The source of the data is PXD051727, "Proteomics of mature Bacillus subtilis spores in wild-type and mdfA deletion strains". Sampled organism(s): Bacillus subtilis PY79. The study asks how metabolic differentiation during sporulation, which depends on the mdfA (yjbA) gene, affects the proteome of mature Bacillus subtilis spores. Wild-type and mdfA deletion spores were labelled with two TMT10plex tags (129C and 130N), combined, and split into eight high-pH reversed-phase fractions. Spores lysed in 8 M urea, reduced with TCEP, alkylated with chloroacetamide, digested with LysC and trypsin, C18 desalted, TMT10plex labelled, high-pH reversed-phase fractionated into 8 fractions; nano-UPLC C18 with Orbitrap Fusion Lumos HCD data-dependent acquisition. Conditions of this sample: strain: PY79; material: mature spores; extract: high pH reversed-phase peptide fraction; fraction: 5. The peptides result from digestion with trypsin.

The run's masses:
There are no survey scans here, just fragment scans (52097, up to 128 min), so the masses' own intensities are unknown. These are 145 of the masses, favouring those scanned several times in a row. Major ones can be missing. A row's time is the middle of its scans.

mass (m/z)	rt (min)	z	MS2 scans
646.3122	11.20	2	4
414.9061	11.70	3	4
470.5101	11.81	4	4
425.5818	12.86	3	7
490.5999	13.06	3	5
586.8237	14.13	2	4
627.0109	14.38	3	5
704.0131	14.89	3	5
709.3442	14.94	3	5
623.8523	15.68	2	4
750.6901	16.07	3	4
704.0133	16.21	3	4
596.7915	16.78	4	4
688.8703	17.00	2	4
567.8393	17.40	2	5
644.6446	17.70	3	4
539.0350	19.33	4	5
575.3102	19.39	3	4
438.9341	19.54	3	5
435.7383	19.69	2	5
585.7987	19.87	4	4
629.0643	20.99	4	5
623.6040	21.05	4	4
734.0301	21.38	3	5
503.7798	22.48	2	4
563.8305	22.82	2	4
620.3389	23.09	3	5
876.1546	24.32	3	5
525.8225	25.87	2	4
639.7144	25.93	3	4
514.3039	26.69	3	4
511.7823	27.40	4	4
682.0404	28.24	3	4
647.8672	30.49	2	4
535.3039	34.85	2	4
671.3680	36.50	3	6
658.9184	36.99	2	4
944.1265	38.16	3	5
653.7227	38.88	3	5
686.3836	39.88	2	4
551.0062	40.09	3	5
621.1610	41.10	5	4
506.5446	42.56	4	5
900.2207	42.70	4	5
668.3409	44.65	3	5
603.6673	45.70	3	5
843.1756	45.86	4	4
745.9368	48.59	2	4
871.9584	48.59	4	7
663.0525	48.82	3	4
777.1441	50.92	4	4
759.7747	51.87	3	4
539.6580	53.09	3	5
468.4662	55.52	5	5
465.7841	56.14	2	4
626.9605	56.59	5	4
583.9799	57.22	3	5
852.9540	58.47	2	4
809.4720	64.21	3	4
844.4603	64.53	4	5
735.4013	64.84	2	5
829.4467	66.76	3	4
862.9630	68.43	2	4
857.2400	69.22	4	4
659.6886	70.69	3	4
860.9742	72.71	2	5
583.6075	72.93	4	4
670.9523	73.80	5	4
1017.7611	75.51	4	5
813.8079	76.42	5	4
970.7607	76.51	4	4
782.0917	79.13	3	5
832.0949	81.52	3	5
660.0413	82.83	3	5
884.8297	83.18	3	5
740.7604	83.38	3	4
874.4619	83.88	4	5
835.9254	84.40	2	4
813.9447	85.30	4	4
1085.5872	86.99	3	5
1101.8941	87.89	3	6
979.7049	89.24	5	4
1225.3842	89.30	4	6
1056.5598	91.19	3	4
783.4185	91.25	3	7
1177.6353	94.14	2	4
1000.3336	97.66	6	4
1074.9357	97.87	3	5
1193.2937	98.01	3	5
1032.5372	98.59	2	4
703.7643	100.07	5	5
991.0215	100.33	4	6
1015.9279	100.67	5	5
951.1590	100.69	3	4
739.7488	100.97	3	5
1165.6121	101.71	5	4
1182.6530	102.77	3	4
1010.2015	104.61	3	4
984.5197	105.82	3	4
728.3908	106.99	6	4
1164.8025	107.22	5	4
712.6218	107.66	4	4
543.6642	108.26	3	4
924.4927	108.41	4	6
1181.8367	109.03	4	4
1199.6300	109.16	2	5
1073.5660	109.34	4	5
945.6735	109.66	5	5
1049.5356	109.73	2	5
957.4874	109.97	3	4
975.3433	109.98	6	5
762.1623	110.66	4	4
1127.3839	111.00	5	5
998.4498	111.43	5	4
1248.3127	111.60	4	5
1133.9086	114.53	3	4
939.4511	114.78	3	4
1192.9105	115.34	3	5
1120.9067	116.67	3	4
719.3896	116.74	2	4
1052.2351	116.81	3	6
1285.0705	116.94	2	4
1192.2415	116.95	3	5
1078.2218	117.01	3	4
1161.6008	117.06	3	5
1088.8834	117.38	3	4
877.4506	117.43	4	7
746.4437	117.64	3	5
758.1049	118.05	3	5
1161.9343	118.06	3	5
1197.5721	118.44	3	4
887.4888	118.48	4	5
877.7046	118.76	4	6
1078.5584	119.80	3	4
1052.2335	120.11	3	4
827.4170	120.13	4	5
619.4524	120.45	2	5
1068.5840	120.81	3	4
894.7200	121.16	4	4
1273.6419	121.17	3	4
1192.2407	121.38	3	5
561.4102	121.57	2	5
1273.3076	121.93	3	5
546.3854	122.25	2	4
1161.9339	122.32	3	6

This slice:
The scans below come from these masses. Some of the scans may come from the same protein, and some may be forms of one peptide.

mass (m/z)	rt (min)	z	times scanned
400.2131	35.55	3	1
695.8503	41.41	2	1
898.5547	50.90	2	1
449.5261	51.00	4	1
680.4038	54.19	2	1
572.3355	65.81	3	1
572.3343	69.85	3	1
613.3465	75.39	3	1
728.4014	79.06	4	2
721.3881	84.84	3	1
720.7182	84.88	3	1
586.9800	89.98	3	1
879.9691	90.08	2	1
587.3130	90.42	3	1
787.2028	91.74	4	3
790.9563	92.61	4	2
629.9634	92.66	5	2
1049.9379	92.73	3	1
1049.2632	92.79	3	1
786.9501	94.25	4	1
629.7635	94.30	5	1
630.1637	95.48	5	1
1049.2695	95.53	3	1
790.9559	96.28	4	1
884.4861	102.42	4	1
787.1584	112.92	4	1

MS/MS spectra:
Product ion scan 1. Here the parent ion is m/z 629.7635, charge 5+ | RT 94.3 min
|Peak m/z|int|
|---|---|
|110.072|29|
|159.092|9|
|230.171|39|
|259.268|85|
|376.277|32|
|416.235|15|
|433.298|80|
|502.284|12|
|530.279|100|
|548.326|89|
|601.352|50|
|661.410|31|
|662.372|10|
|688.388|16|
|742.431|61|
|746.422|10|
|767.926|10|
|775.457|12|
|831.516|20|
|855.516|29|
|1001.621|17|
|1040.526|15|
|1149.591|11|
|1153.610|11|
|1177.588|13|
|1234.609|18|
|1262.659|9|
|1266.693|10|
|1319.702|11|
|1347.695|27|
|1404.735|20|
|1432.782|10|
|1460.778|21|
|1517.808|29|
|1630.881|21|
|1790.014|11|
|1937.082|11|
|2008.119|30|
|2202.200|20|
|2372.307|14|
Peptide call: [+229.1629]-GENVILLGEDK[+229.1629]YFAHGLGILNGK[+229.1629]
Estimated confidence: 99%
Identified fragments: 376.277 (y1) | 433.298 (y2) | 416.235 (b2) | 530.279 (b3) | 742.431 (b5) | 855.516 (b6) | 1790.014 (b12) | 1937.082 (b13) | 2008.119 (b14) | 2202.200 (b16) | 2372.307 (b18) | 502.284 (a3) | 110.072 (imm(H)) | 230.171 (intact tag)

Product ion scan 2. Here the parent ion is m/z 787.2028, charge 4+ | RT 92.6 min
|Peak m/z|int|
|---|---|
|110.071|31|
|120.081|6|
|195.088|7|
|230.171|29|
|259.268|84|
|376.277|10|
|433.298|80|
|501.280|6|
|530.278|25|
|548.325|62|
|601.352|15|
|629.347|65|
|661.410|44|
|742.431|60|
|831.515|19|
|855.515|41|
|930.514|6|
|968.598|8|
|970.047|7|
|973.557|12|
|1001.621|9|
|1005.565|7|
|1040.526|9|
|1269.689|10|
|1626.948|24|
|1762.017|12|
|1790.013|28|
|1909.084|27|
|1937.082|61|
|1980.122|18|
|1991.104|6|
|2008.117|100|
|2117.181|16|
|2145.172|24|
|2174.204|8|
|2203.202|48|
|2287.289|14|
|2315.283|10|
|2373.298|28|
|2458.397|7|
Relative to scan 1, this peptide measures about 1.00 Da heavier. The peaks in common include that scan's b3, b5, b6, b12, b13, b14, y1 and y2.
Peptide call: [+229.1629]-GENVILLGEDK[+229.1629]YFAHGLGILN[+0.9840]GK[+229.1629]
Estimated confidence: 99%
Identified fragments: 376.277 (y1) | 433.298 (y2) | 548.325 (y3) | 661.410 (y4) | 831.515 (y6) | 1001.621 (y8) | 530.278 (b3) | 629.347 (b4) | 742.431 (b5) | 855.515 (b6) | 968.598 (b7) | 1269.689 (b10) | 1626.948 (b11) | 1790.013 (b12) | 1937.082 (b13) | 2008.117 (b14) | 2145.172 (b15) | 2315.283 (b17) | 1991.104 (b14-NH3) | 601.352 (a4) | 1762.017 (a12) | 1909.084 (a13) | 1980.122 (a14) | 2117.181 (a15) | 2287.289 (a17) | 195.088 (internal HG) | 110.071 (imm(H)) | 120.081 (imm(F)) | 230.171 (intact tag)

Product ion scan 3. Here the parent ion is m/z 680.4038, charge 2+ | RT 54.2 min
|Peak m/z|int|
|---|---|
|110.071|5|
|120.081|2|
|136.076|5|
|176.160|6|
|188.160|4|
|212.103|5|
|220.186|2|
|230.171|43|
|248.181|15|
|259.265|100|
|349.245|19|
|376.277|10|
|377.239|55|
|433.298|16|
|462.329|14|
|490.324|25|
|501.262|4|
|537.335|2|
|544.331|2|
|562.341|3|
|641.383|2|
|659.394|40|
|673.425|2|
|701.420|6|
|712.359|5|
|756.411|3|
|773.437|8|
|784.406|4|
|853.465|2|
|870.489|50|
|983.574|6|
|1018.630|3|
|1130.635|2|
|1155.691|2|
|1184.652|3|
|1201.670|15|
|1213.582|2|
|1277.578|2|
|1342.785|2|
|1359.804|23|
Peptide call: [+229.1629]-FIPNPEGK[+229.1629]
Estimated confidence: 99%
Identified fragments: 376.277 (y1) | 433.298 (y2) | 562.341 (y3) | 659.394 (y4) | 773.437 (y5) | 870.489 (y6) | 983.574 (y7) | 377.239 (b1) | 490.324 (b2) | 701.420 (b4) | 544.331 (y3-H2O) | 641.383 (y4-H2O) | 756.411 (y5-NH3) | 853.465 (y6-NH3) | 349.245 (a1) | 462.329 (a2) | 673.425 (a4) | 1359.804 (p) | 212.103 (internal PN) | 120.081 (imm(F)) | 230.171 (intact tag)

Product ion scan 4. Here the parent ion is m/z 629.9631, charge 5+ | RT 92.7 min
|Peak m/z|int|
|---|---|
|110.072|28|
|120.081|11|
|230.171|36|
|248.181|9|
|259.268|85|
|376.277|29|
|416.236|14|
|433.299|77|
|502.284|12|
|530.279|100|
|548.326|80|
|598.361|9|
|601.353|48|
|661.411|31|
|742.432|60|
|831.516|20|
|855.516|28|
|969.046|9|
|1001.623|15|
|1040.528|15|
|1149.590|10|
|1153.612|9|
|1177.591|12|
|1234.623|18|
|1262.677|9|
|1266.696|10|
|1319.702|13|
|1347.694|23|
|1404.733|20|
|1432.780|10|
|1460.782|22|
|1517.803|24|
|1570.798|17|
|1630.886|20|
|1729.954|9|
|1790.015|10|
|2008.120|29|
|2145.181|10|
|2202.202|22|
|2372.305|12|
Same neutral mass as scan 2, in a different charge state and at about the same time. Shared peaks include that scan's b14, b15, y1, y2, y3, y4, y6 and y8.
Peptide call: [+229.1629]-GENVILLGEDK[+229.1629]YFAHGLGILN[+0.9840]GK[+229.1629]
Estimated confidence: 99%
Identified fragments: 376.277 (y1) | 433.299 (y2) | 548.326 (y3) | 661.411 (y4) | 831.516 (y6) | 1001.623 (y8) | 416.236 (b2) | 530.279 (b3) | 742.432 (b5) | 855.516 (b6) | 1790.015 (b12) | 969.046 (b13^2) | 2008.120 (b14) | 2145.181 (b15) | 2202.202 (b16) | 2372.305 (b18) | 502.284 (a3) | 110.072 (imm(H)) | 120.081 (imm(F)) | 230.171 (intact tag)

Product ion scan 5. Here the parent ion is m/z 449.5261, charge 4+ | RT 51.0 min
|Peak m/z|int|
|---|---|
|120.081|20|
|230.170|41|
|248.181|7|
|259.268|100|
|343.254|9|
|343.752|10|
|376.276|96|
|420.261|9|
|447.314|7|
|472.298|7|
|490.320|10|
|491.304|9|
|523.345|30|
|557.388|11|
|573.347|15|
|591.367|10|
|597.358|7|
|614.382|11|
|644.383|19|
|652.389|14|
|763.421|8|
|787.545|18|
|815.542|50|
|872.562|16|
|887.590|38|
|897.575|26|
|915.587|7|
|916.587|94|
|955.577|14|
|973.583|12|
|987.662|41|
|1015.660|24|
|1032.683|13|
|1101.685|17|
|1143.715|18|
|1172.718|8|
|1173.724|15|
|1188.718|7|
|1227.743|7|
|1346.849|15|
Peptide call: [+229.1629]-VK[+229.1629]ETVQEFK[+229.1629]
Estimated confidence: 90%
Identified fragments: 376.276 (y1) | 523.345 (y2) | 652.389 (y3) | 343.752 (b2^2) | 815.542 (b3) | 916.587 (b4) | 1015.660 (b5) | 1143.715 (b6) | 763.421 (y4-NH3) | 787.545 (a3) | 987.662 (a5) | 120.081 (imm(F)) | 230.170 (intact tag)

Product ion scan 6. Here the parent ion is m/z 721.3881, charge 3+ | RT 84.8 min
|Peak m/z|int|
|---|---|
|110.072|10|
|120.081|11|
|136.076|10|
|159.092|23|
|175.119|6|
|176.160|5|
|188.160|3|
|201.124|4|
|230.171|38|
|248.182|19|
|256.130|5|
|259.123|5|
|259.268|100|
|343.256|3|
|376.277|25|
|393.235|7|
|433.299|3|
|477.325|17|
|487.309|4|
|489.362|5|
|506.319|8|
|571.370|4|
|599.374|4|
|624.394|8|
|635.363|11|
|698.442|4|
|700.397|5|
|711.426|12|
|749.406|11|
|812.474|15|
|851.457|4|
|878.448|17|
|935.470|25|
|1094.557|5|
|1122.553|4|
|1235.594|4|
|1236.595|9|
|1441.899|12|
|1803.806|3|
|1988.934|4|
Peptide call: [+229.1629]-YLENEGWNITSFTK[+229.1629] selected as M+2
Estimated confidence: 99%
Identified fragments: 376.277 (y1) | 477.325 (y2) | 624.394 (y3) | 711.426 (y4) | 812.474 (y5) | 393.235 (b1) | 506.319 (b2) | 635.363 (b3) | 749.406 (b4) | 878.448 (b5) | 935.470 (b6) | 1235.594 (b8) | 120.081 (imm(F)) | 136.076 (imm(Y)) | 159.092 (imm(W)) | 230.171 (intact tag) | 1236.595 (b8 iso1)

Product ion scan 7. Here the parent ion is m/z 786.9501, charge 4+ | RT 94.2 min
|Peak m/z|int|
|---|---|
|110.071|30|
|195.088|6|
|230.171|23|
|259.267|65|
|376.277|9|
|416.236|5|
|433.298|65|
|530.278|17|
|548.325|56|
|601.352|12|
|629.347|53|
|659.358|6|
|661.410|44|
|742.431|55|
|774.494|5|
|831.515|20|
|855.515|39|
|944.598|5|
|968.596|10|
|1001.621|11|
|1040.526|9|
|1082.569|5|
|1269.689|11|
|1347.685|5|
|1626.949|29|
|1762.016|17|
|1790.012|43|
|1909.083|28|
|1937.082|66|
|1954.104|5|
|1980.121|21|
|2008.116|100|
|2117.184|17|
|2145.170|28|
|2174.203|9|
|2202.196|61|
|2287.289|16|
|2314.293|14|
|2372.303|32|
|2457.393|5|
Same neutral mass as scan 1, in a different charge state and at about the same time. Recurring here: scan 1's b6, b12, b13, b14, b16, b18, y1 and y2.
Peptide call: [+229.1629]-GENVILLGEDK[+229.1629]YFAHGLGILNGK[+229.1629]
Estimated confidence: 90%
Identified fragments: 376.277 (y1) | 433.298 (y2) | 416.236 (b2) | 530.278 (b3) | 629.347 (b4) | 742.431 (b5) | 855.515 (b6) | 968.596 (b7) | 1269.689 (b10) | 1626.949 (b11) | 1790.012 (b12) | 1937.082 (b13) | 2008.116 (b14) | 2145.170 (b15) | 2202.196 (b16) | 2372.303 (b18) | 601.352 (a4) | 1762.016 (a12) | 1909.083 (a13) | 1980.121 (a14) | 2117.184 (a15) | 2174.203 (a16) | 195.088 (internal HG) | 659.358 (internal GEDK[+229.1629]) | 110.071 (imm(H)) | 230.171 (intact tag)

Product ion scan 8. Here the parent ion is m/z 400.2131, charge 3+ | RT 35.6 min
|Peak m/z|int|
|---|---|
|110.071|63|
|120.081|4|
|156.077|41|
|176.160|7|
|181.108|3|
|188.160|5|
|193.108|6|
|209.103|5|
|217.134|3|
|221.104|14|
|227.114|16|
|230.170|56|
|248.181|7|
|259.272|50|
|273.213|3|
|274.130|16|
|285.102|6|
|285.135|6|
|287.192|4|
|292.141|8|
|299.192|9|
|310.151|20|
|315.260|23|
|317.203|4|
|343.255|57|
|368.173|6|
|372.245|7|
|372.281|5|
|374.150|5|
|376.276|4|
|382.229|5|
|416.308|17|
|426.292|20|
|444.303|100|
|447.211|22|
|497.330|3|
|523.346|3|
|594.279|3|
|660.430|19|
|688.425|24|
Peptide call: [+229.1629]-LTPFHM[+15.9949]AH
Estimated confidence: 99%
Identified fragments: 156.077 (y1) | 227.114 (y2) | 374.150 (y3) | 343.255 (b1) | 444.303 (b2) | 688.425 (b4) | 209.103 (y2-H2O) | 310.151 (y3-CH4SO) | 447.211 (y4-CH4SO) | 594.279 (y5-CH4SO) | 426.292 (b2-H2O) | 523.346 (b3-H2O) | 315.260 (a1) | 416.308 (a2) | 660.430 (a4) | 285.102 (internal HM[+15.9949]) | 285.135 (internal FH) | 110.071 (imm(H)) | 120.081 (imm(F)) | 230.170 (intact tag)

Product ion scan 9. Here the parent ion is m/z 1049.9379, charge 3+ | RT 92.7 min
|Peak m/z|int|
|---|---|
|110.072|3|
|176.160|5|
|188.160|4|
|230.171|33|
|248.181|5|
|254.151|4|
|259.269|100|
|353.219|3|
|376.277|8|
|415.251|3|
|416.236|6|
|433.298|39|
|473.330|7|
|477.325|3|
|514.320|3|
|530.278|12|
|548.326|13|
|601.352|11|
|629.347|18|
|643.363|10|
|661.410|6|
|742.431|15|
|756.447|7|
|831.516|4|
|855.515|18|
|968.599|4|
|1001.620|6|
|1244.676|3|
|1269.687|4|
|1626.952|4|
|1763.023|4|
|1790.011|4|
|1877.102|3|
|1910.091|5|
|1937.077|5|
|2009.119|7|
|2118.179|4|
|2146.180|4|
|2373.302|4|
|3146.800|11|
Peptide call: [+229.1629]-GENVILLGEDK[+229.1629]YFAHGLGILN[+0.9840]GK[+229.1629] selected as M+2
Estimated confidence: 90%
Identified fragments: 376.277 (y1) | 433.298 (y2) | 548.326 (y3) | 661.410 (y4) | 831.516 (y6) | 1001.620 (y8) | 1877.102 (y13) | 416.236 (b2) | 530.278 (b3) | 629.347 (b4) | 742.431 (b5) | 855.515 (b6) | 968.599 (b7) | 1269.687 (b10) | 1626.952 (b11) | 1790.011 (b12) | 1937.077 (b13) | 601.352 (a4) | 110.072 (imm(H)) | 230.171 (intact tag)

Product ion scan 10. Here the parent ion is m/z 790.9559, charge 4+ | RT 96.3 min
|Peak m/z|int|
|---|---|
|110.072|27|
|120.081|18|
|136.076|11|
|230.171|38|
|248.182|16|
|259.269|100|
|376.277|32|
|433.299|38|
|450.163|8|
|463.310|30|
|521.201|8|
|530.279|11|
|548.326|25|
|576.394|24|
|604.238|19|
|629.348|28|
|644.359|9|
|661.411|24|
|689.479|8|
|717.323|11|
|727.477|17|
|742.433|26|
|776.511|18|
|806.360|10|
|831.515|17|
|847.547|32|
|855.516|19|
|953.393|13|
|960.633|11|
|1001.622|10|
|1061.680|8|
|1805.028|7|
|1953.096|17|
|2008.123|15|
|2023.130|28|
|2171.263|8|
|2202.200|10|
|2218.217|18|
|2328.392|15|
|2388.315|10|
Peptide call: [+229.1629]-GENVILLGEDK[+229.1629]YFAH[+15.9949]GLGILNGK[+229.1629]
Estimated confidence: 30%
Identified fragments: 376.277 (y1) | 433.299 (y2) | 530.279 (b3) | 629.348 (b4) | 742.433 (b5) | 855.516 (b6) | 2008.123 (b14) | 2218.217 (b16) | 2388.315 (b18) | 110.072 (imm(H)) | 120.081 (imm(F)) | 136.076 (imm(Y)) | 230.171 (intact tag)

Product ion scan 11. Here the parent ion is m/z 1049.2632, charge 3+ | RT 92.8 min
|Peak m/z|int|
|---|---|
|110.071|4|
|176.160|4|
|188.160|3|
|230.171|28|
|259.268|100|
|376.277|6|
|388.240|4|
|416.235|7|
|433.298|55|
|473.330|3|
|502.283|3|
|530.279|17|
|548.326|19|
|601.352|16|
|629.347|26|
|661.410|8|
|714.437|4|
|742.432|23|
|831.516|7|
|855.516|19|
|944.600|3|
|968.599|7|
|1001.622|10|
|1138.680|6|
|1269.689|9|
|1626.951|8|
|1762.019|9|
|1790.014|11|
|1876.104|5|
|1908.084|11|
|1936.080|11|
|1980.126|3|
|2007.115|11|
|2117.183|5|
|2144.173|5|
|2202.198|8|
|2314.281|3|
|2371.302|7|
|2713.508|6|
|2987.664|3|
Same neutral mass as scan 4, at another charge and at about the same time. Shared peaks include scan 4's b12, b16, y1, y2, y3, y4, y6 and y8.
Peptide call: [+229.1629]-GENVILLGEDK[+229.1629]YFAHGLGILN[+0.9840]GK[+229.1629]
Estimated confidence: 99%
Identified fragments: 376.277 (y1) | 433.298 (y2) | 548.326 (y3) | 661.410 (y4) | 831.516 (y6) | 944.600 (y7) | 1001.622 (y8) | 1138.680 (y9) | 416.235 (b2) | 530.279 (b3) | 629.347 (b4) | 742.432 (b5) | 855.516 (b6) | 968.599 (b7) | 1269.689 (b10) | 1626.951 (b11) | 1790.014 (b12) | 2202.198 (b16) | 2713.508 (b21) | 388.240 (a2) | 502.283 (a3) | 601.352 (a4) | 714.437 (a5) | 1762.019 (a12) | 110.071 (imm(H)) | 230.171 (intact tag)

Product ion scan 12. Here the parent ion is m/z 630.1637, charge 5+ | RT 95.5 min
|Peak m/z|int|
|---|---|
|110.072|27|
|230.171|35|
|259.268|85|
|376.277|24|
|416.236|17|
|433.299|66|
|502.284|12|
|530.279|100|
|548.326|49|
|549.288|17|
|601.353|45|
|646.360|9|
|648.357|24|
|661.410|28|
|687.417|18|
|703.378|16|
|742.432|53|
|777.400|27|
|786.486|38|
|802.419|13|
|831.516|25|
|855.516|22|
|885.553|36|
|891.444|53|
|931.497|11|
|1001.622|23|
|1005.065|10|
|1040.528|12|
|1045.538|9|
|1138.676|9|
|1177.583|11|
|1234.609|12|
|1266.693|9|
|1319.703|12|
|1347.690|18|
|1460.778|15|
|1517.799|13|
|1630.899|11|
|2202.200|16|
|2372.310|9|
Peptide call: [+229.1629]-GENVILLGEDK[+229.1629]YFAHGLGILN[+0.9840]GK[+229.1629] selected as M+1
Estimated confidence: 90%
Identified fragments: 376.277 (y1) | 433.299 (y2) | 548.326 (y3) | 661.410 (y4) | 831.516 (y6) | 1001.622 (y8) | 1138.676 (y9) | 416.236 (b2) | 530.279 (b3) | 742.432 (b5) | 855.516 (b6) | 2202.200 (b16) | 2372.310 (b18) | 502.284 (a3) | 110.072 (imm(H)) | 230.171 (intact tag)

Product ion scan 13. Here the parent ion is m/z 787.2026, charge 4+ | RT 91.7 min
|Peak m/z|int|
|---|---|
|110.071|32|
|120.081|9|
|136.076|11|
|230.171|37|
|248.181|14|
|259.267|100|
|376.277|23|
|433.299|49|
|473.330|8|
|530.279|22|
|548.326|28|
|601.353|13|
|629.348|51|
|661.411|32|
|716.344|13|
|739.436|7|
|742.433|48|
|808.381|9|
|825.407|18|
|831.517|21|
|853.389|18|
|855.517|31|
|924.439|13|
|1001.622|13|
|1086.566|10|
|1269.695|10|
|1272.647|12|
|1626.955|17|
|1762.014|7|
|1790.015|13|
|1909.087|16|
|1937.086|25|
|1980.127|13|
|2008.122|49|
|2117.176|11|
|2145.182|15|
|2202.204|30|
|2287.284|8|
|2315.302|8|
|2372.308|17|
The same precursor as scan 2. Shared peaks include that scan's b15, b17, y1, y2, y3, y4, y6 and y8.
Peptide call: [+229.1629]-GENVILLGEDK[+229.1629]YFAHGLGILN[+0.9840]GK[+229.1629]
Estimated confidence: 99%
Identified fragments: 376.277 (y1) | 433.299 (y2) | 548.326 (y3) | 661.411 (y4) | 831.517 (y6) | 1001.622 (y8) | 530.279 (b3) | 629.348 (b4) | 742.433 (b5) | 855.517 (b6) | 1269.695 (b10) | 1626.955 (b11) | 1790.015 (b12) | 1937.086 (b13) | 2008.122 (b14) | 2145.182 (b15) | 2202.204 (b16) | 2315.302 (b17) | 2372.308 (b18) | 601.353 (a4) | 1762.014 (a12) | 1909.087 (a13) | 1980.127 (a14) | 2117.176 (a15) | 2287.284 (a17) | 739.436 (internal K[+229.1629]YFA) | 110.071 (imm(H)) | 120.081 (imm(F)) | 136.076 (imm(Y)) | 230.171 (intact tag)

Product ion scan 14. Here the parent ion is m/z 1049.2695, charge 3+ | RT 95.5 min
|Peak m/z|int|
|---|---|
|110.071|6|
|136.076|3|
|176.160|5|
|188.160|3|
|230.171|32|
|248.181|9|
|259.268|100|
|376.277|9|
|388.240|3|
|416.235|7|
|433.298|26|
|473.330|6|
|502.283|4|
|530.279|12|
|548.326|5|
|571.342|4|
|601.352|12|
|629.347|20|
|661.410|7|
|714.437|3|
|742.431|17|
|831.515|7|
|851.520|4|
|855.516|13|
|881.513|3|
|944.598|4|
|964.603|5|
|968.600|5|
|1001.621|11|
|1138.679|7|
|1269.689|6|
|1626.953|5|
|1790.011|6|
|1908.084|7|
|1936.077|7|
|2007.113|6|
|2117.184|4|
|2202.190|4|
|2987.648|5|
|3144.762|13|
The same neutral mass as scan 2, at another charge, but 3 min later. Shared peaks include scan 2's b11, b12, y1, y2, y3, y4, y6 and y8.
Peptide call: [+229.1629]-GENVILLGEDK[+229.1629]YFAHGLGILN[+0.9840]GK[+229.1629]
Estimated confidence: 99%
Identified fragments: 376.277 (y1) | 433.298 (y2) | 548.326 (y3) | 661.410 (y4) | 831.515 (y6) | 944.598 (y7) | 1001.621 (y8) | 1138.679 (y9) | 416.235 (b2) | 530.279 (b3) | 629.347 (b4) | 742.431 (b5) | 855.516 (b6) | 968.600 (b7) | 1269.689 (b10) | 1626.953 (b11) | 1790.011 (b12) | 2202.190 (b16) | 388.240 (a2) | 502.283 (a3) | 601.352 (a4) | 714.437 (a5) | 110.071 (imm(H)) | 136.076 (imm(Y)) | 230.171 (intact tag)

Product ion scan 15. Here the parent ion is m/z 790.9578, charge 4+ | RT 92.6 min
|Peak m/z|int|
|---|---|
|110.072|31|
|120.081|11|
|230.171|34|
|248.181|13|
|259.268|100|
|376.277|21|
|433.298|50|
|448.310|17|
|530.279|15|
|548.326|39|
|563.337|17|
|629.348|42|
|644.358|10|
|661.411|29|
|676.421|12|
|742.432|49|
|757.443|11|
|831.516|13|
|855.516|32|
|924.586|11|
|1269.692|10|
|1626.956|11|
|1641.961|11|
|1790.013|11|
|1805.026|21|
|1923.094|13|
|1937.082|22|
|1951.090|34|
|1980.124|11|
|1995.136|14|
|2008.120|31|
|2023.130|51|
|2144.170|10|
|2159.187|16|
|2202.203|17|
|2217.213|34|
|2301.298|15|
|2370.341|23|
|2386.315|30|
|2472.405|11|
Peptide call: no peptide assigned

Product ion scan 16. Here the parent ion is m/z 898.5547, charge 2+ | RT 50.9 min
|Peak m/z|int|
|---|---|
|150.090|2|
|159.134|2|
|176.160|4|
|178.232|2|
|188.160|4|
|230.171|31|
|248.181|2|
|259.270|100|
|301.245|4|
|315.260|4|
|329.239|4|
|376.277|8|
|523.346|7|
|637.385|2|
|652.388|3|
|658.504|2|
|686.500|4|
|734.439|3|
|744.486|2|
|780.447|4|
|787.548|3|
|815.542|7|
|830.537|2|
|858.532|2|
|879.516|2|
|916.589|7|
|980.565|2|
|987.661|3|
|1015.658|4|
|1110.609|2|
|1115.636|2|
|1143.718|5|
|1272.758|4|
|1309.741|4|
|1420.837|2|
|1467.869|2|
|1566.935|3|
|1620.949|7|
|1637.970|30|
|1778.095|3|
Peptide call: [+229.1629]-VK[+229.1629]ETVQEFK[+229.1629] selected as M+1
Estimated confidence: 99%
Identified fragments: 376.277 (y1) | 523.346 (y2) | 652.388 (y3) | 780.447 (y4) | 879.516 (y5) | 980.565 (y6) | 329.239 (b1) | 686.500 (b2) | 815.542 (b3) | 916.589 (b4) | 1015.658 (b5) | 1143.718 (b6) | 1272.758 (b7) | 301.245 (a1) | 658.504 (a2) | 787.548 (a3) | 987.661 (a5) | 230.171 (intact tag)

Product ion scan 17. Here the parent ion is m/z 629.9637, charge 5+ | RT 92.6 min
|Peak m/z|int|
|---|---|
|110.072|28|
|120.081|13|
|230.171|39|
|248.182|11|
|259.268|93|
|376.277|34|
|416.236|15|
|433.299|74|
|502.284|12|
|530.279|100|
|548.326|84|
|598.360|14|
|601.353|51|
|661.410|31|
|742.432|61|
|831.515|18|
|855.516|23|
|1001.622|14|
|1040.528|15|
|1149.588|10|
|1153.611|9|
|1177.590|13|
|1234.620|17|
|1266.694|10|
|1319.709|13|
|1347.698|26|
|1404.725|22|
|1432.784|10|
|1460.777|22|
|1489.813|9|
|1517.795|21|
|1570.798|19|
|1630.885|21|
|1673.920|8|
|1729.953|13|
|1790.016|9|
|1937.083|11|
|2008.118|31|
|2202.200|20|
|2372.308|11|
Same neutral mass as scan 2, at another charge and at about the same time. Shared peaks include scan 2's b13, b14, y1, y2, y3, y4, y6 and y8.
Peptide call: [+229.1629]-GENVILLGEDK[+229.1629]YFAHGLGILN[+0.9840]GK[+229.1629]
Estimated confidence: 99%
Identified fragments: 376.277 (y1) | 433.299 (y2) | 548.326 (y3) | 661.410 (y4) | 831.515 (y6) | 1001.622 (y8) | 416.236 (b2) | 530.279 (b3) | 742.432 (b5) | 855.516 (b6) | 1790.016 (b12) | 1937.083 (b13) | 2008.118 (b14) | 2202.200 (b16) | 2372.308 (b18) | 502.284 (a3) | 110.072 (imm(H)) | 120.081 (imm(F)) | 230.171 (intact tag)

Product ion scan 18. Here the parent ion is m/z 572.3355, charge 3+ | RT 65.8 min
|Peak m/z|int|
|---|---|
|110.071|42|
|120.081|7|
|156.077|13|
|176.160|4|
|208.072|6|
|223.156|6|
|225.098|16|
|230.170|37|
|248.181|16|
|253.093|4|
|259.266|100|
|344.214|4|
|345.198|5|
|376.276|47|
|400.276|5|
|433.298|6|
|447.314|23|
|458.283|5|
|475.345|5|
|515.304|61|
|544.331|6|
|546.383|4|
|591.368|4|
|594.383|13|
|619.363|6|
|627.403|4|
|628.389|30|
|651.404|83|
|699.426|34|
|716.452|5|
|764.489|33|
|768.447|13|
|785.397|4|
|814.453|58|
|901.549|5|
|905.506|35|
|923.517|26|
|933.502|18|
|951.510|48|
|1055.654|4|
Peptide call: [+229.1629]-GLDIADHIGFAK[+229.1629]
Estimated confidence: 99%
Identified fragments: 376.276 (y1) | 447.314 (y2) | 594.383 (y3) | 651.404 (y4) | 764.489 (y5) | 901.549 (y6) | 400.276 (b2) | 515.304 (b3) | 628.389 (b4) | 699.426 (b5) | 814.453 (b6) | 951.510 (b7) | 933.502 (b7-H2O) | 923.517 (a7) | 225.098 (internal DH-CO) | 253.093 (internal DH) | 110.071 (imm(H)) | 120.081 (imm(F)) | 230.170 (intact tag)

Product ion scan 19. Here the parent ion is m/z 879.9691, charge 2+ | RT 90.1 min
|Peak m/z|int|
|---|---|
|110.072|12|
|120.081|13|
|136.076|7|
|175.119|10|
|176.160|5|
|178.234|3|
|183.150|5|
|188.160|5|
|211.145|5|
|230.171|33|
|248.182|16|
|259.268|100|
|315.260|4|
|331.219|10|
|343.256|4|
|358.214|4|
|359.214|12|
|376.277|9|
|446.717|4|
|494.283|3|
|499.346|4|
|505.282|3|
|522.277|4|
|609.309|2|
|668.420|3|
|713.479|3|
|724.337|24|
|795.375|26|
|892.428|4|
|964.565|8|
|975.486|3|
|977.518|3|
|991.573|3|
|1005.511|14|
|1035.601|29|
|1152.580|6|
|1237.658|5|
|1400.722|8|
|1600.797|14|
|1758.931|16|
Peptide call: [+229.1629]-EYSDAPIFFLTAR
Estimated confidence: 99%
Identified fragments: 175.119 (y1) | 964.565 (y8) | 1035.601 (y9) | 1237.658 (y11) | 1400.722 (y12) | 359.214 (b1) | 522.277 (b2) | 609.309 (b3) | 724.337 (b4) | 795.375 (b5) | 892.428 (b6) | 1005.511 (b7) | 1152.580 (b8) | 331.219 (a1) | 494.283 (a2) | 977.518 (a7) | 1758.931 (p) | 183.150 (internal PI-CO) | 211.145 (internal PI) | 358.214 (internal PIF) | 505.282 (internal PIFF) | 120.081 (imm(F)) | 136.076 (imm(Y)) | 230.171 (intact tag)

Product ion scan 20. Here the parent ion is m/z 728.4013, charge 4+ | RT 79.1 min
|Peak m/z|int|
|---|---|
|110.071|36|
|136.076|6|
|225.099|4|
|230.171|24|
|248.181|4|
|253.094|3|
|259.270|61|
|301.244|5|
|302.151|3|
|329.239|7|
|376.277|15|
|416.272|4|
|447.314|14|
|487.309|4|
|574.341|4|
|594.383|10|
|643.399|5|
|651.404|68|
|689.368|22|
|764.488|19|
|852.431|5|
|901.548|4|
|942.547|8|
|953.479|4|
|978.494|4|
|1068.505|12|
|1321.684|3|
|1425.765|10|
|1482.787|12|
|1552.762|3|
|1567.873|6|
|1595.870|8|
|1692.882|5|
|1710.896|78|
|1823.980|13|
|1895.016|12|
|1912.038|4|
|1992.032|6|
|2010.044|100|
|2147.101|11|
Relative to scan 18, the neutral mass is about 1195.59 Da heavier. The peaks in common include that scan's y1, y2, y3, y4, y5 and y6. Shifted by that mass: scan 18's b2 to 1595.870 (b11 here), b3 to 1710.896 (b12 here), b4 to 1823.980 (b13 here), b5 to 1895.016 (b14 here), b6 to 2010.044 (b15 here).
Peptide call: [+229.1629]-VSASDYTDK[+229.1629]GLDIADHIGFAK[+229.1629]
Estimated confidence: 99%
Identified fragments: 376.277 (y1) | 447.314 (y2) | 594.383 (y3) | 651.404 (y4) | 764.488 (y5) | 901.548 (y6) | 329.239 (b1) | 416.272 (b2) | 487.309 (b3) | 574.341 (b4) | 689.368 (b5) | 852.431 (b6) | 953.479 (b7) | 1068.505 (b8) | 1425.765 (b9) | 1482.787 (b10) | 1595.870 (b11) | 1710.896 (b12) | 1823.980 (b13) | 1895.016 (b14) | 2010.044 (b15) | 2147.101 (b16) | 1692.882 (b12-H2O) | 1992.032 (b15-H2O) | 301.244 (a1) | 1567.873 (a11) | 225.099 (internal DH-CO) | 253.094 (internal DH) | 643.399 (internal DK[+229.1629]GL) | 110.071 (imm(H)) | 136.076 (imm(Y)) | 230.171 (intact tag)

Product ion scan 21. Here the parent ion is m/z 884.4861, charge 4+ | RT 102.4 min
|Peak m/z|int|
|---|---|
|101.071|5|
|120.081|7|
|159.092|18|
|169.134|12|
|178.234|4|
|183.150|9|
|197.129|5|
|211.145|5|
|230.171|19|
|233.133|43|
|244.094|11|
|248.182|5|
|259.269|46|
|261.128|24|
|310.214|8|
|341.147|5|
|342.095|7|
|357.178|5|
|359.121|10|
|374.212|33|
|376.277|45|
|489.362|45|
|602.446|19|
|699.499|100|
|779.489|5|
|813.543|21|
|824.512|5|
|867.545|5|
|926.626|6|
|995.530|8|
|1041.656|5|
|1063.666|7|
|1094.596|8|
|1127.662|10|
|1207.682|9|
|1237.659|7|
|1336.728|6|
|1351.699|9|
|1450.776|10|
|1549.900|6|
Peptide call: M[+15.9949]IIVSGQLLRPQDIENWQIDQDLNPLLK[+229.1629]
Estimated confidence: 90%
Identified fragments: 376.277 (y1) | 489.362 (y2) | 602.446 (y3) | 699.499 (y4) | 813.543 (y5) | 926.626 (y6) | 1041.656 (y7) | 261.128 (b2) | 374.212 (b3) | 1127.662 (b10) | 197.129 (b2-CH4SO) | 310.214 (b3-CH4SO) | 1063.666 (b10-CH4SO) | 1207.682 (b11-NH3) | 1450.776 (b13-NH3) | 233.133 (a2) | 183.150 (internal PL-CO) | 211.145 (internal PL) | 244.094 (internal QD) | 341.147 (internal PQD) | 357.178 (internal QDI) | 359.121 (internal DQD) | 101.071 (imm(Q)) | 159.092 (imm(W)) | 230.171 (intact tag)

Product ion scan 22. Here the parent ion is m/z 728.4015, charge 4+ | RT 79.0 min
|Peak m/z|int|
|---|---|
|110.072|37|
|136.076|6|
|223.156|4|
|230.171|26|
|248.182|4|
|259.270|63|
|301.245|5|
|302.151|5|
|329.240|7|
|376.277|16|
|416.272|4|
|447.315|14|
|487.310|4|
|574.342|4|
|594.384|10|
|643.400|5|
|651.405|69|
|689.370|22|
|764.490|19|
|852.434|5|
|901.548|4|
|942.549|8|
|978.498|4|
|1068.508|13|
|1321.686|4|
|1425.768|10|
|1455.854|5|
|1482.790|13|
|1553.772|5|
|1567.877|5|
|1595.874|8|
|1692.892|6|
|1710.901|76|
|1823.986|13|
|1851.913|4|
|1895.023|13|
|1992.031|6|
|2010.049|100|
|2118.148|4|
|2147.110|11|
Same precursor as scan 20 and at about the same time. Recurring here: scan 20's b15, b16, y1, y2, y3, y4, y5 and y6.
Peptide call: [+229.1629]-VSASDYTDK[+229.1629]GLDIADHIGFAK[+229.1629]
Estimated confidence: 99%
Identified fragments: 376.277 (y1) | 447.315 (y2) | 594.384 (y3) | 651.405 (y4) | 764.490 (y5) | 901.548 (y6) | 329.240 (b1) | 416.272 (b2) | 487.310 (b3) | 574.342 (b4) | 689.370 (b5) | 852.434 (b6) | 1068.508 (b8) | 1425.768 (b9) | 1482.790 (b10) | 1595.874 (b11) | 1710.901 (b12) | 1823.986 (b13) | 1895.023 (b14) | 2010.049 (b15) | 2147.110 (b16) | 1692.892 (b12-H2O) | 1992.031 (b15-H2O) | 301.245 (a1) | 1567.877 (a11) | 643.400 (internal DK[+229.1629]GL) | 110.072 (imm(H)) | 136.076 (imm(Y)) | 230.171 (intact tag)

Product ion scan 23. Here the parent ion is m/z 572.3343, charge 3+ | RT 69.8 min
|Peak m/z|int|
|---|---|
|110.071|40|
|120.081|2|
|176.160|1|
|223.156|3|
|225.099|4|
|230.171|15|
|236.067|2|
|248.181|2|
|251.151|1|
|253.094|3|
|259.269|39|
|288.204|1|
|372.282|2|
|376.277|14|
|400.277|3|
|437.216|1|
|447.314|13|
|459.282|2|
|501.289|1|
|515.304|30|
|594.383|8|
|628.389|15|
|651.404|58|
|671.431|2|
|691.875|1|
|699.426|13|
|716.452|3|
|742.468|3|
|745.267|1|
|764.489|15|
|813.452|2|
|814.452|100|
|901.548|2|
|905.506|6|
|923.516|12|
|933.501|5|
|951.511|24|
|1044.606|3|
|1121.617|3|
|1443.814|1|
The same precursor as scan 18, but 4 min later. Shared peaks include scan 18's b6, b7, y1, y2, y3, y4, y5 and y6.
Peptide call: [+229.1629]-GLDIADHIGFAK[+229.1629]
Estimated confidence: 99%
Identified fragments: 376.277 (y1) | 447.314 (y2) | 594.383 (y3) | 651.404 (y4) | 764.489 (y5) | 901.548 (y6) | 400.277 (b2) | 515.304 (b3) | 628.389 (b4) | 699.426 (b5) | 814.452 (b6) | 951.511 (b7) | 1121.617 (b9) | 933.501 (b7-H2O) | 372.282 (a2) | 671.431 (a5) | 923.516 (a7) | 223.156 (internal HI-CO) | 225.099 (internal DH-CO) | 251.151 (internal HI) | 253.094 (internal DH) | 437.216 (internal IADH) | 110.071 (imm(H)) | 120.081 (imm(F)) | 230.171 (intact tag)

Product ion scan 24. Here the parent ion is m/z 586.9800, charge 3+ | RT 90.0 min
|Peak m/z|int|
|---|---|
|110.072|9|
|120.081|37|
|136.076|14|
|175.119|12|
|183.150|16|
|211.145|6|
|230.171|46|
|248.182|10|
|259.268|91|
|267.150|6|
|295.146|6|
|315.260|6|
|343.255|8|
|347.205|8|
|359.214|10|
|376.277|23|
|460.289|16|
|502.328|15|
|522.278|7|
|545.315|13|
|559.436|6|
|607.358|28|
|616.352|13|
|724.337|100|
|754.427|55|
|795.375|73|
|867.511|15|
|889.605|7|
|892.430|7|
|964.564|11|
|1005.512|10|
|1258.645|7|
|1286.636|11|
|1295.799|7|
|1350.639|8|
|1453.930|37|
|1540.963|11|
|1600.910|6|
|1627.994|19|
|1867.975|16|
The same neutral mass as scan 19, at another charge and at about the same time. Shared peaks include that scan's b1, b2, b4, b5, b6, b7, y1 and y8.
Peptide call: [+229.1629]-EYSDAPIFFLTAR
Estimated confidence: 99%
Identified fragments: 175.119 (y1) | 347.205 (y3) | 460.289 (y4) | 607.358 (y5) | 754.427 (y6) | 867.511 (y7) | 964.564 (y8) | 359.214 (b1) | 522.278 (b2) | 724.337 (b4) | 795.375 (b5) | 892.430 (b6) | 1005.512 (b7) | 183.150 (internal PI-CO) | 211.145 (internal PI) | 267.150 (internal FF-CO) | 295.146 (internal FF) | 120.081 (imm(F)) | 136.076 (imm(Y)) | 230.171 (intact tag)

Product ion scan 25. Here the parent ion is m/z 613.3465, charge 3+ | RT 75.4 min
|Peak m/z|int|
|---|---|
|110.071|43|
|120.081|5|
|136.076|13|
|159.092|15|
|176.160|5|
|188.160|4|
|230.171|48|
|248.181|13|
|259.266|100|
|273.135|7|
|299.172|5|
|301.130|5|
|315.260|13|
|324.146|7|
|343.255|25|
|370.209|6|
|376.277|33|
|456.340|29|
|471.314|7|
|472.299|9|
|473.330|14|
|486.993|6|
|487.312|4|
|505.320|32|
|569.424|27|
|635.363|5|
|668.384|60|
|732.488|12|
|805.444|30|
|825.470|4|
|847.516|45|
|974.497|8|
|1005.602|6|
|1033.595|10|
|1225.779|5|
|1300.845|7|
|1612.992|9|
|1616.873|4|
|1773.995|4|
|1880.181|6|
Peptide call: [+229.1629]-IILYDWHYEK[+229.1629]
Estimated confidence: 99%
Identified fragments: 376.277 (y1) | 505.320 (y2) | 668.384 (y3) | 805.444 (y4) | 343.255 (b1) | 456.340 (b2) | 569.424 (b3) | 732.488 (b4) | 847.516 (b5) | 1033.595 (b6) | 487.312 (y2-H2O) | 974.497 (y5-NH3) | 315.260 (a1) | 1005.602 (a6) | 273.135 (internal HY-CO) | 301.130 (internal HY) | 324.146 (internal WH) | 110.071 (imm(H)) | 136.076 (imm(Y)) | 159.092 (imm(W)) | 230.171 (intact tag)

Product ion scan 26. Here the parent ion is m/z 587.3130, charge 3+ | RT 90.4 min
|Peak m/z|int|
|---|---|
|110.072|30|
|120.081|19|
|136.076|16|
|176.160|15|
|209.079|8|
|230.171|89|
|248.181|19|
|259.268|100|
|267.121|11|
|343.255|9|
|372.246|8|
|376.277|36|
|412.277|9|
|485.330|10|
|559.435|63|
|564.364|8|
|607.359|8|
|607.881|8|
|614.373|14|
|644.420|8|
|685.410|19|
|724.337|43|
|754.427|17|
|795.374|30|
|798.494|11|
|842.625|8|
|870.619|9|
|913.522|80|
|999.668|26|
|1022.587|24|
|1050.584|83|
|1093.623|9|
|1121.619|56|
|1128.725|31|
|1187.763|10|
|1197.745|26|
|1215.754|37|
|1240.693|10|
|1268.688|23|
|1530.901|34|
Peptide call: [+229.1629]-EYSDAPIFFLTAR selected as M+1
Estimated confidence: 65%
Identified fragments: 607.359 (y5) | 754.427 (y6) | 724.337 (b4) | 795.374 (b5) | 120.081 (imm(F)) | 136.076 (imm(Y)) | 230.171 (intact tag)

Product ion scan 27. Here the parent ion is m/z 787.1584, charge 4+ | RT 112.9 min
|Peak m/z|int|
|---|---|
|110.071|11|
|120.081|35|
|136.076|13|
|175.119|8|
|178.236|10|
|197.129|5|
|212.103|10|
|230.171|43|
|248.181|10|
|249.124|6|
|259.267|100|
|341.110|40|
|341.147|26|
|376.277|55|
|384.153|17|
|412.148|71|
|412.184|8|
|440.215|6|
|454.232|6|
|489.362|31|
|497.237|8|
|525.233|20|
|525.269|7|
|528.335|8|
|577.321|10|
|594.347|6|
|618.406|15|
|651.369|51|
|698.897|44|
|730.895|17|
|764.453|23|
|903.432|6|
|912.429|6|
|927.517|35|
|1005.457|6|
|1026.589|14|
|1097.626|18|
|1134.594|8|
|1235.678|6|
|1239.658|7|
Peptide call: [+229.1629]-EMIETPVQFDYHSIAELM[+15.9949]FELK[+229.1629] selected as M+1
Estimated confidence: 25%
Next best: [+229.1629]-EM[+15.9949]IETPVQFDYHSIAELMFELK[+229.1629] selected as M+1 (prob. 20%)
Identified fragments for the first candidate: 376.277 (y1) | 489.362 (y2) | 618.406 (y3) | 110.071 (imm(H)) | 120.081 (imm(F)) | 136.076 (imm(Y)) | 230.171 (intact tag)

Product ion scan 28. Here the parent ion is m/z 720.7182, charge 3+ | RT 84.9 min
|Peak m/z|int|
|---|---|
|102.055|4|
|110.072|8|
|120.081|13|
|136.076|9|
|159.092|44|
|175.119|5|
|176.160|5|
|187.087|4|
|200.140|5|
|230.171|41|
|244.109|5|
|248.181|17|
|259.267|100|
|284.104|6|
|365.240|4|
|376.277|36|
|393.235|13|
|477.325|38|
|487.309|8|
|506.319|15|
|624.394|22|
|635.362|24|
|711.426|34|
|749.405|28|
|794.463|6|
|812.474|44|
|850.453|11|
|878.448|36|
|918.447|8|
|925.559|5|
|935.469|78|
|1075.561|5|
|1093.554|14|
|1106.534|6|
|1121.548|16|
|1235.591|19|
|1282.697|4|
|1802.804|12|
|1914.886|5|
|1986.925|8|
Peptide call: [+229.1629]-YLENEGWNITSFTK[+229.1629]
Estimated confidence: 99%
Identified fragments: 376.277 (y1) | 477.325 (y2) | 624.394 (y3) | 711.426 (y4) | 812.474 (y5) | 925.559 (y6) | 1282.697 (y9) | 393.235 (b1) | 506.319 (b2) | 635.362 (b3) | 749.405 (b4) | 878.448 (b5) | 935.469 (b6) | 1121.548 (b7) | 1235.591 (b8) | 794.463 (y5-H2O) | 918.447 (b6-NH3) | 365.240 (a1) | 850.453 (a5) | 1093.554 (a7) | 244.109 (internal GW) | 102.055 (imm(E)) | 120.081 (imm(F)) | 136.076 (imm(Y)) | 159.092 (imm(W)) | 230.171 (intact tag)

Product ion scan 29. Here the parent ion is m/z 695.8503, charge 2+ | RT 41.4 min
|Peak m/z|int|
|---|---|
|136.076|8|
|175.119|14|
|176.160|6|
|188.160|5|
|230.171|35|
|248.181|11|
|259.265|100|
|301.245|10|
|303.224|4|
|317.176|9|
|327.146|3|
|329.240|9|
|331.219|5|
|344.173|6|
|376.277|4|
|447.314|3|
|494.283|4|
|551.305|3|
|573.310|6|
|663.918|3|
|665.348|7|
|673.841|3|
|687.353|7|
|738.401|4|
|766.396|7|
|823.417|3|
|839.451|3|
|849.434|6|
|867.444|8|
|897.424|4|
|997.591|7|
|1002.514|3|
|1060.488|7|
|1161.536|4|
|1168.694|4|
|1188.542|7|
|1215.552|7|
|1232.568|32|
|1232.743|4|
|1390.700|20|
Peptide call: [+229.1629]-TYGNTTYWR
Estimated confidence: 99%
Identified fragments: 175.119 (y1) | 897.424 (y7) | 1060.488 (y8) | 331.219 (b1) | 494.283 (b2) | 551.305 (b3) | 665.348 (b4) | 766.396 (b5) | 867.444 (b6) | 344.173 (y2-NH3) | 849.434 (b6-H2O) | 303.224 (a1) | 738.401 (a5) | 839.451 (a6) | 1390.700 (p) | 136.076 (imm(Y)) | 230.171 (intact tag)

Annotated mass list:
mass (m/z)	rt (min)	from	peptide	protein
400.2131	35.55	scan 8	[+229.1629]-LTPFHM[+15.9949]AH	namA
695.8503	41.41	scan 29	[+229.1629]-TYGNTTYWR	tgl
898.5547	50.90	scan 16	[+229.1629]-VK[+229.1629]ETVQEFK[+229.1629] selected as M+1	namA
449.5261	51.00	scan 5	[+229.1629]-VK[+229.1629]ETVQEFK[+229.1629]	namA
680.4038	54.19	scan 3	[+229.1629]-FIPNPEGK[+229.1629]	yvrH
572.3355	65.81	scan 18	[+229.1629]-GLDIADHIGFAK[+229.1629]	namA
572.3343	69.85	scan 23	[+229.1629]-GLDIADHIGFAK[+229.1629]	namA
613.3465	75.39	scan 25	[+229.1629]-IILYDWHYEK[+229.1629]	tgl
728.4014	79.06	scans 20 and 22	[+229.1629]-VSASDYTDK[+229.1629]GLDIADHIGFAK[+229.1629]	namA
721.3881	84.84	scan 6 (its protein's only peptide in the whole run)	[+229.1629]-YLENEGWNITSFTK[+229.1629] selected as M+2	cssR (rests on one peptide)
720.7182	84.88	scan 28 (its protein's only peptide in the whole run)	[+229.1629]-YLENEGWNITSFTK[+229.1629]	cssR (rests on one peptide)
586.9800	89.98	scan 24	[+229.1629]-EYSDAPIFFLTAR	yvrH
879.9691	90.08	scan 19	[+229.1629]-EYSDAPIFFLTAR	yvrH
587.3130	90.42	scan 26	[+229.1629]-EYSDAPIFFLTAR selected as M+1 (uncertain)	yvrH, if the peptide is right
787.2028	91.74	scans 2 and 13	[+229.1629]-GENVILLGEDK[+229.1629]YFAHGLGILN[+0.9840]GK[+229.1629]	tgl
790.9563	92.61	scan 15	unknown	-
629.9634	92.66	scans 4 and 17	[+229.1629]-GENVILLGEDK[+229.1629]YFAHGLGILN[+0.9840]GK[+229.1629]	tgl
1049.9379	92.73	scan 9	[+229.1629]-GENVILLGEDK[+229.1629]YFAHGLGILN[+0.9840]GK[+229.1629] selected as M+2	tgl
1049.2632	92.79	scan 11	[+229.1629]-GENVILLGEDK[+229.1629]YFAHGLGILN[+0.9840]GK[+229.1629]	tgl
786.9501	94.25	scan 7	[+229.1629]-GENVILLGEDK[+229.1629]YFAHGLGILNGK[+229.1629]	tgl
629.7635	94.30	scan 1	[+229.1629]-GENVILLGEDK[+229.1629]YFAHGLGILNGK[+229.1629]	tgl
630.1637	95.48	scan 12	[+229.1629]-GENVILLGEDK[+229.1629]YFAHGLGILN[+0.9840]GK[+229.1629] selected as M+1	tgl
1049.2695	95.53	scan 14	[+229.1629]-GENVILLGEDK[+229.1629]YFAHGLGILN[+0.9840]GK[+229.1629]	tgl
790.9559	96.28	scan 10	[+229.1629]-GENVILLGEDK[+229.1629]YFAH[+15.9949]GLGILNGK[+229.1629] (only a guess)	tgl, if the peptide is right
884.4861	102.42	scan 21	M[+15.9949]IIVSGQLLRPQDIENWQIDQDLNPLLK[+229.1629]	tgl
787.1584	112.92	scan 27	[+229.1629]-EMIETPVQFDYHSIAELM[+15.9949]FELK[+229.1629] selected as M+1 (only a guess)	tgl, if the peptide is right

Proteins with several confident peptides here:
- Scans 1, 2, 4, 7, 9, 11, 12, 13, 14, 17, 21, 25 and 29: 4 peptides of Protein-glutamine gamma-glutamyltransferase (tgl, P40746). These scans cover residues 1-28, 75-83, 144-153 and 186-208 of its 245 residues. Scans 10 and 27 may belong here too.
- Scans 3, 19 and 24: 2 peptides of Transcriptional regulatory protein YvrH (yvrH, P94504). These scans cover residues 72-84 and 228-235 of its 237 residues. Scan 26 may belong here too.
- Scans 5, 8, 16, 18, 20, 22 and 23: 4 peptides of NADPH dehydrogenase (namA, P54550). These scans cover residues 37-44, 139-147 and 216-236 of its 338 residues.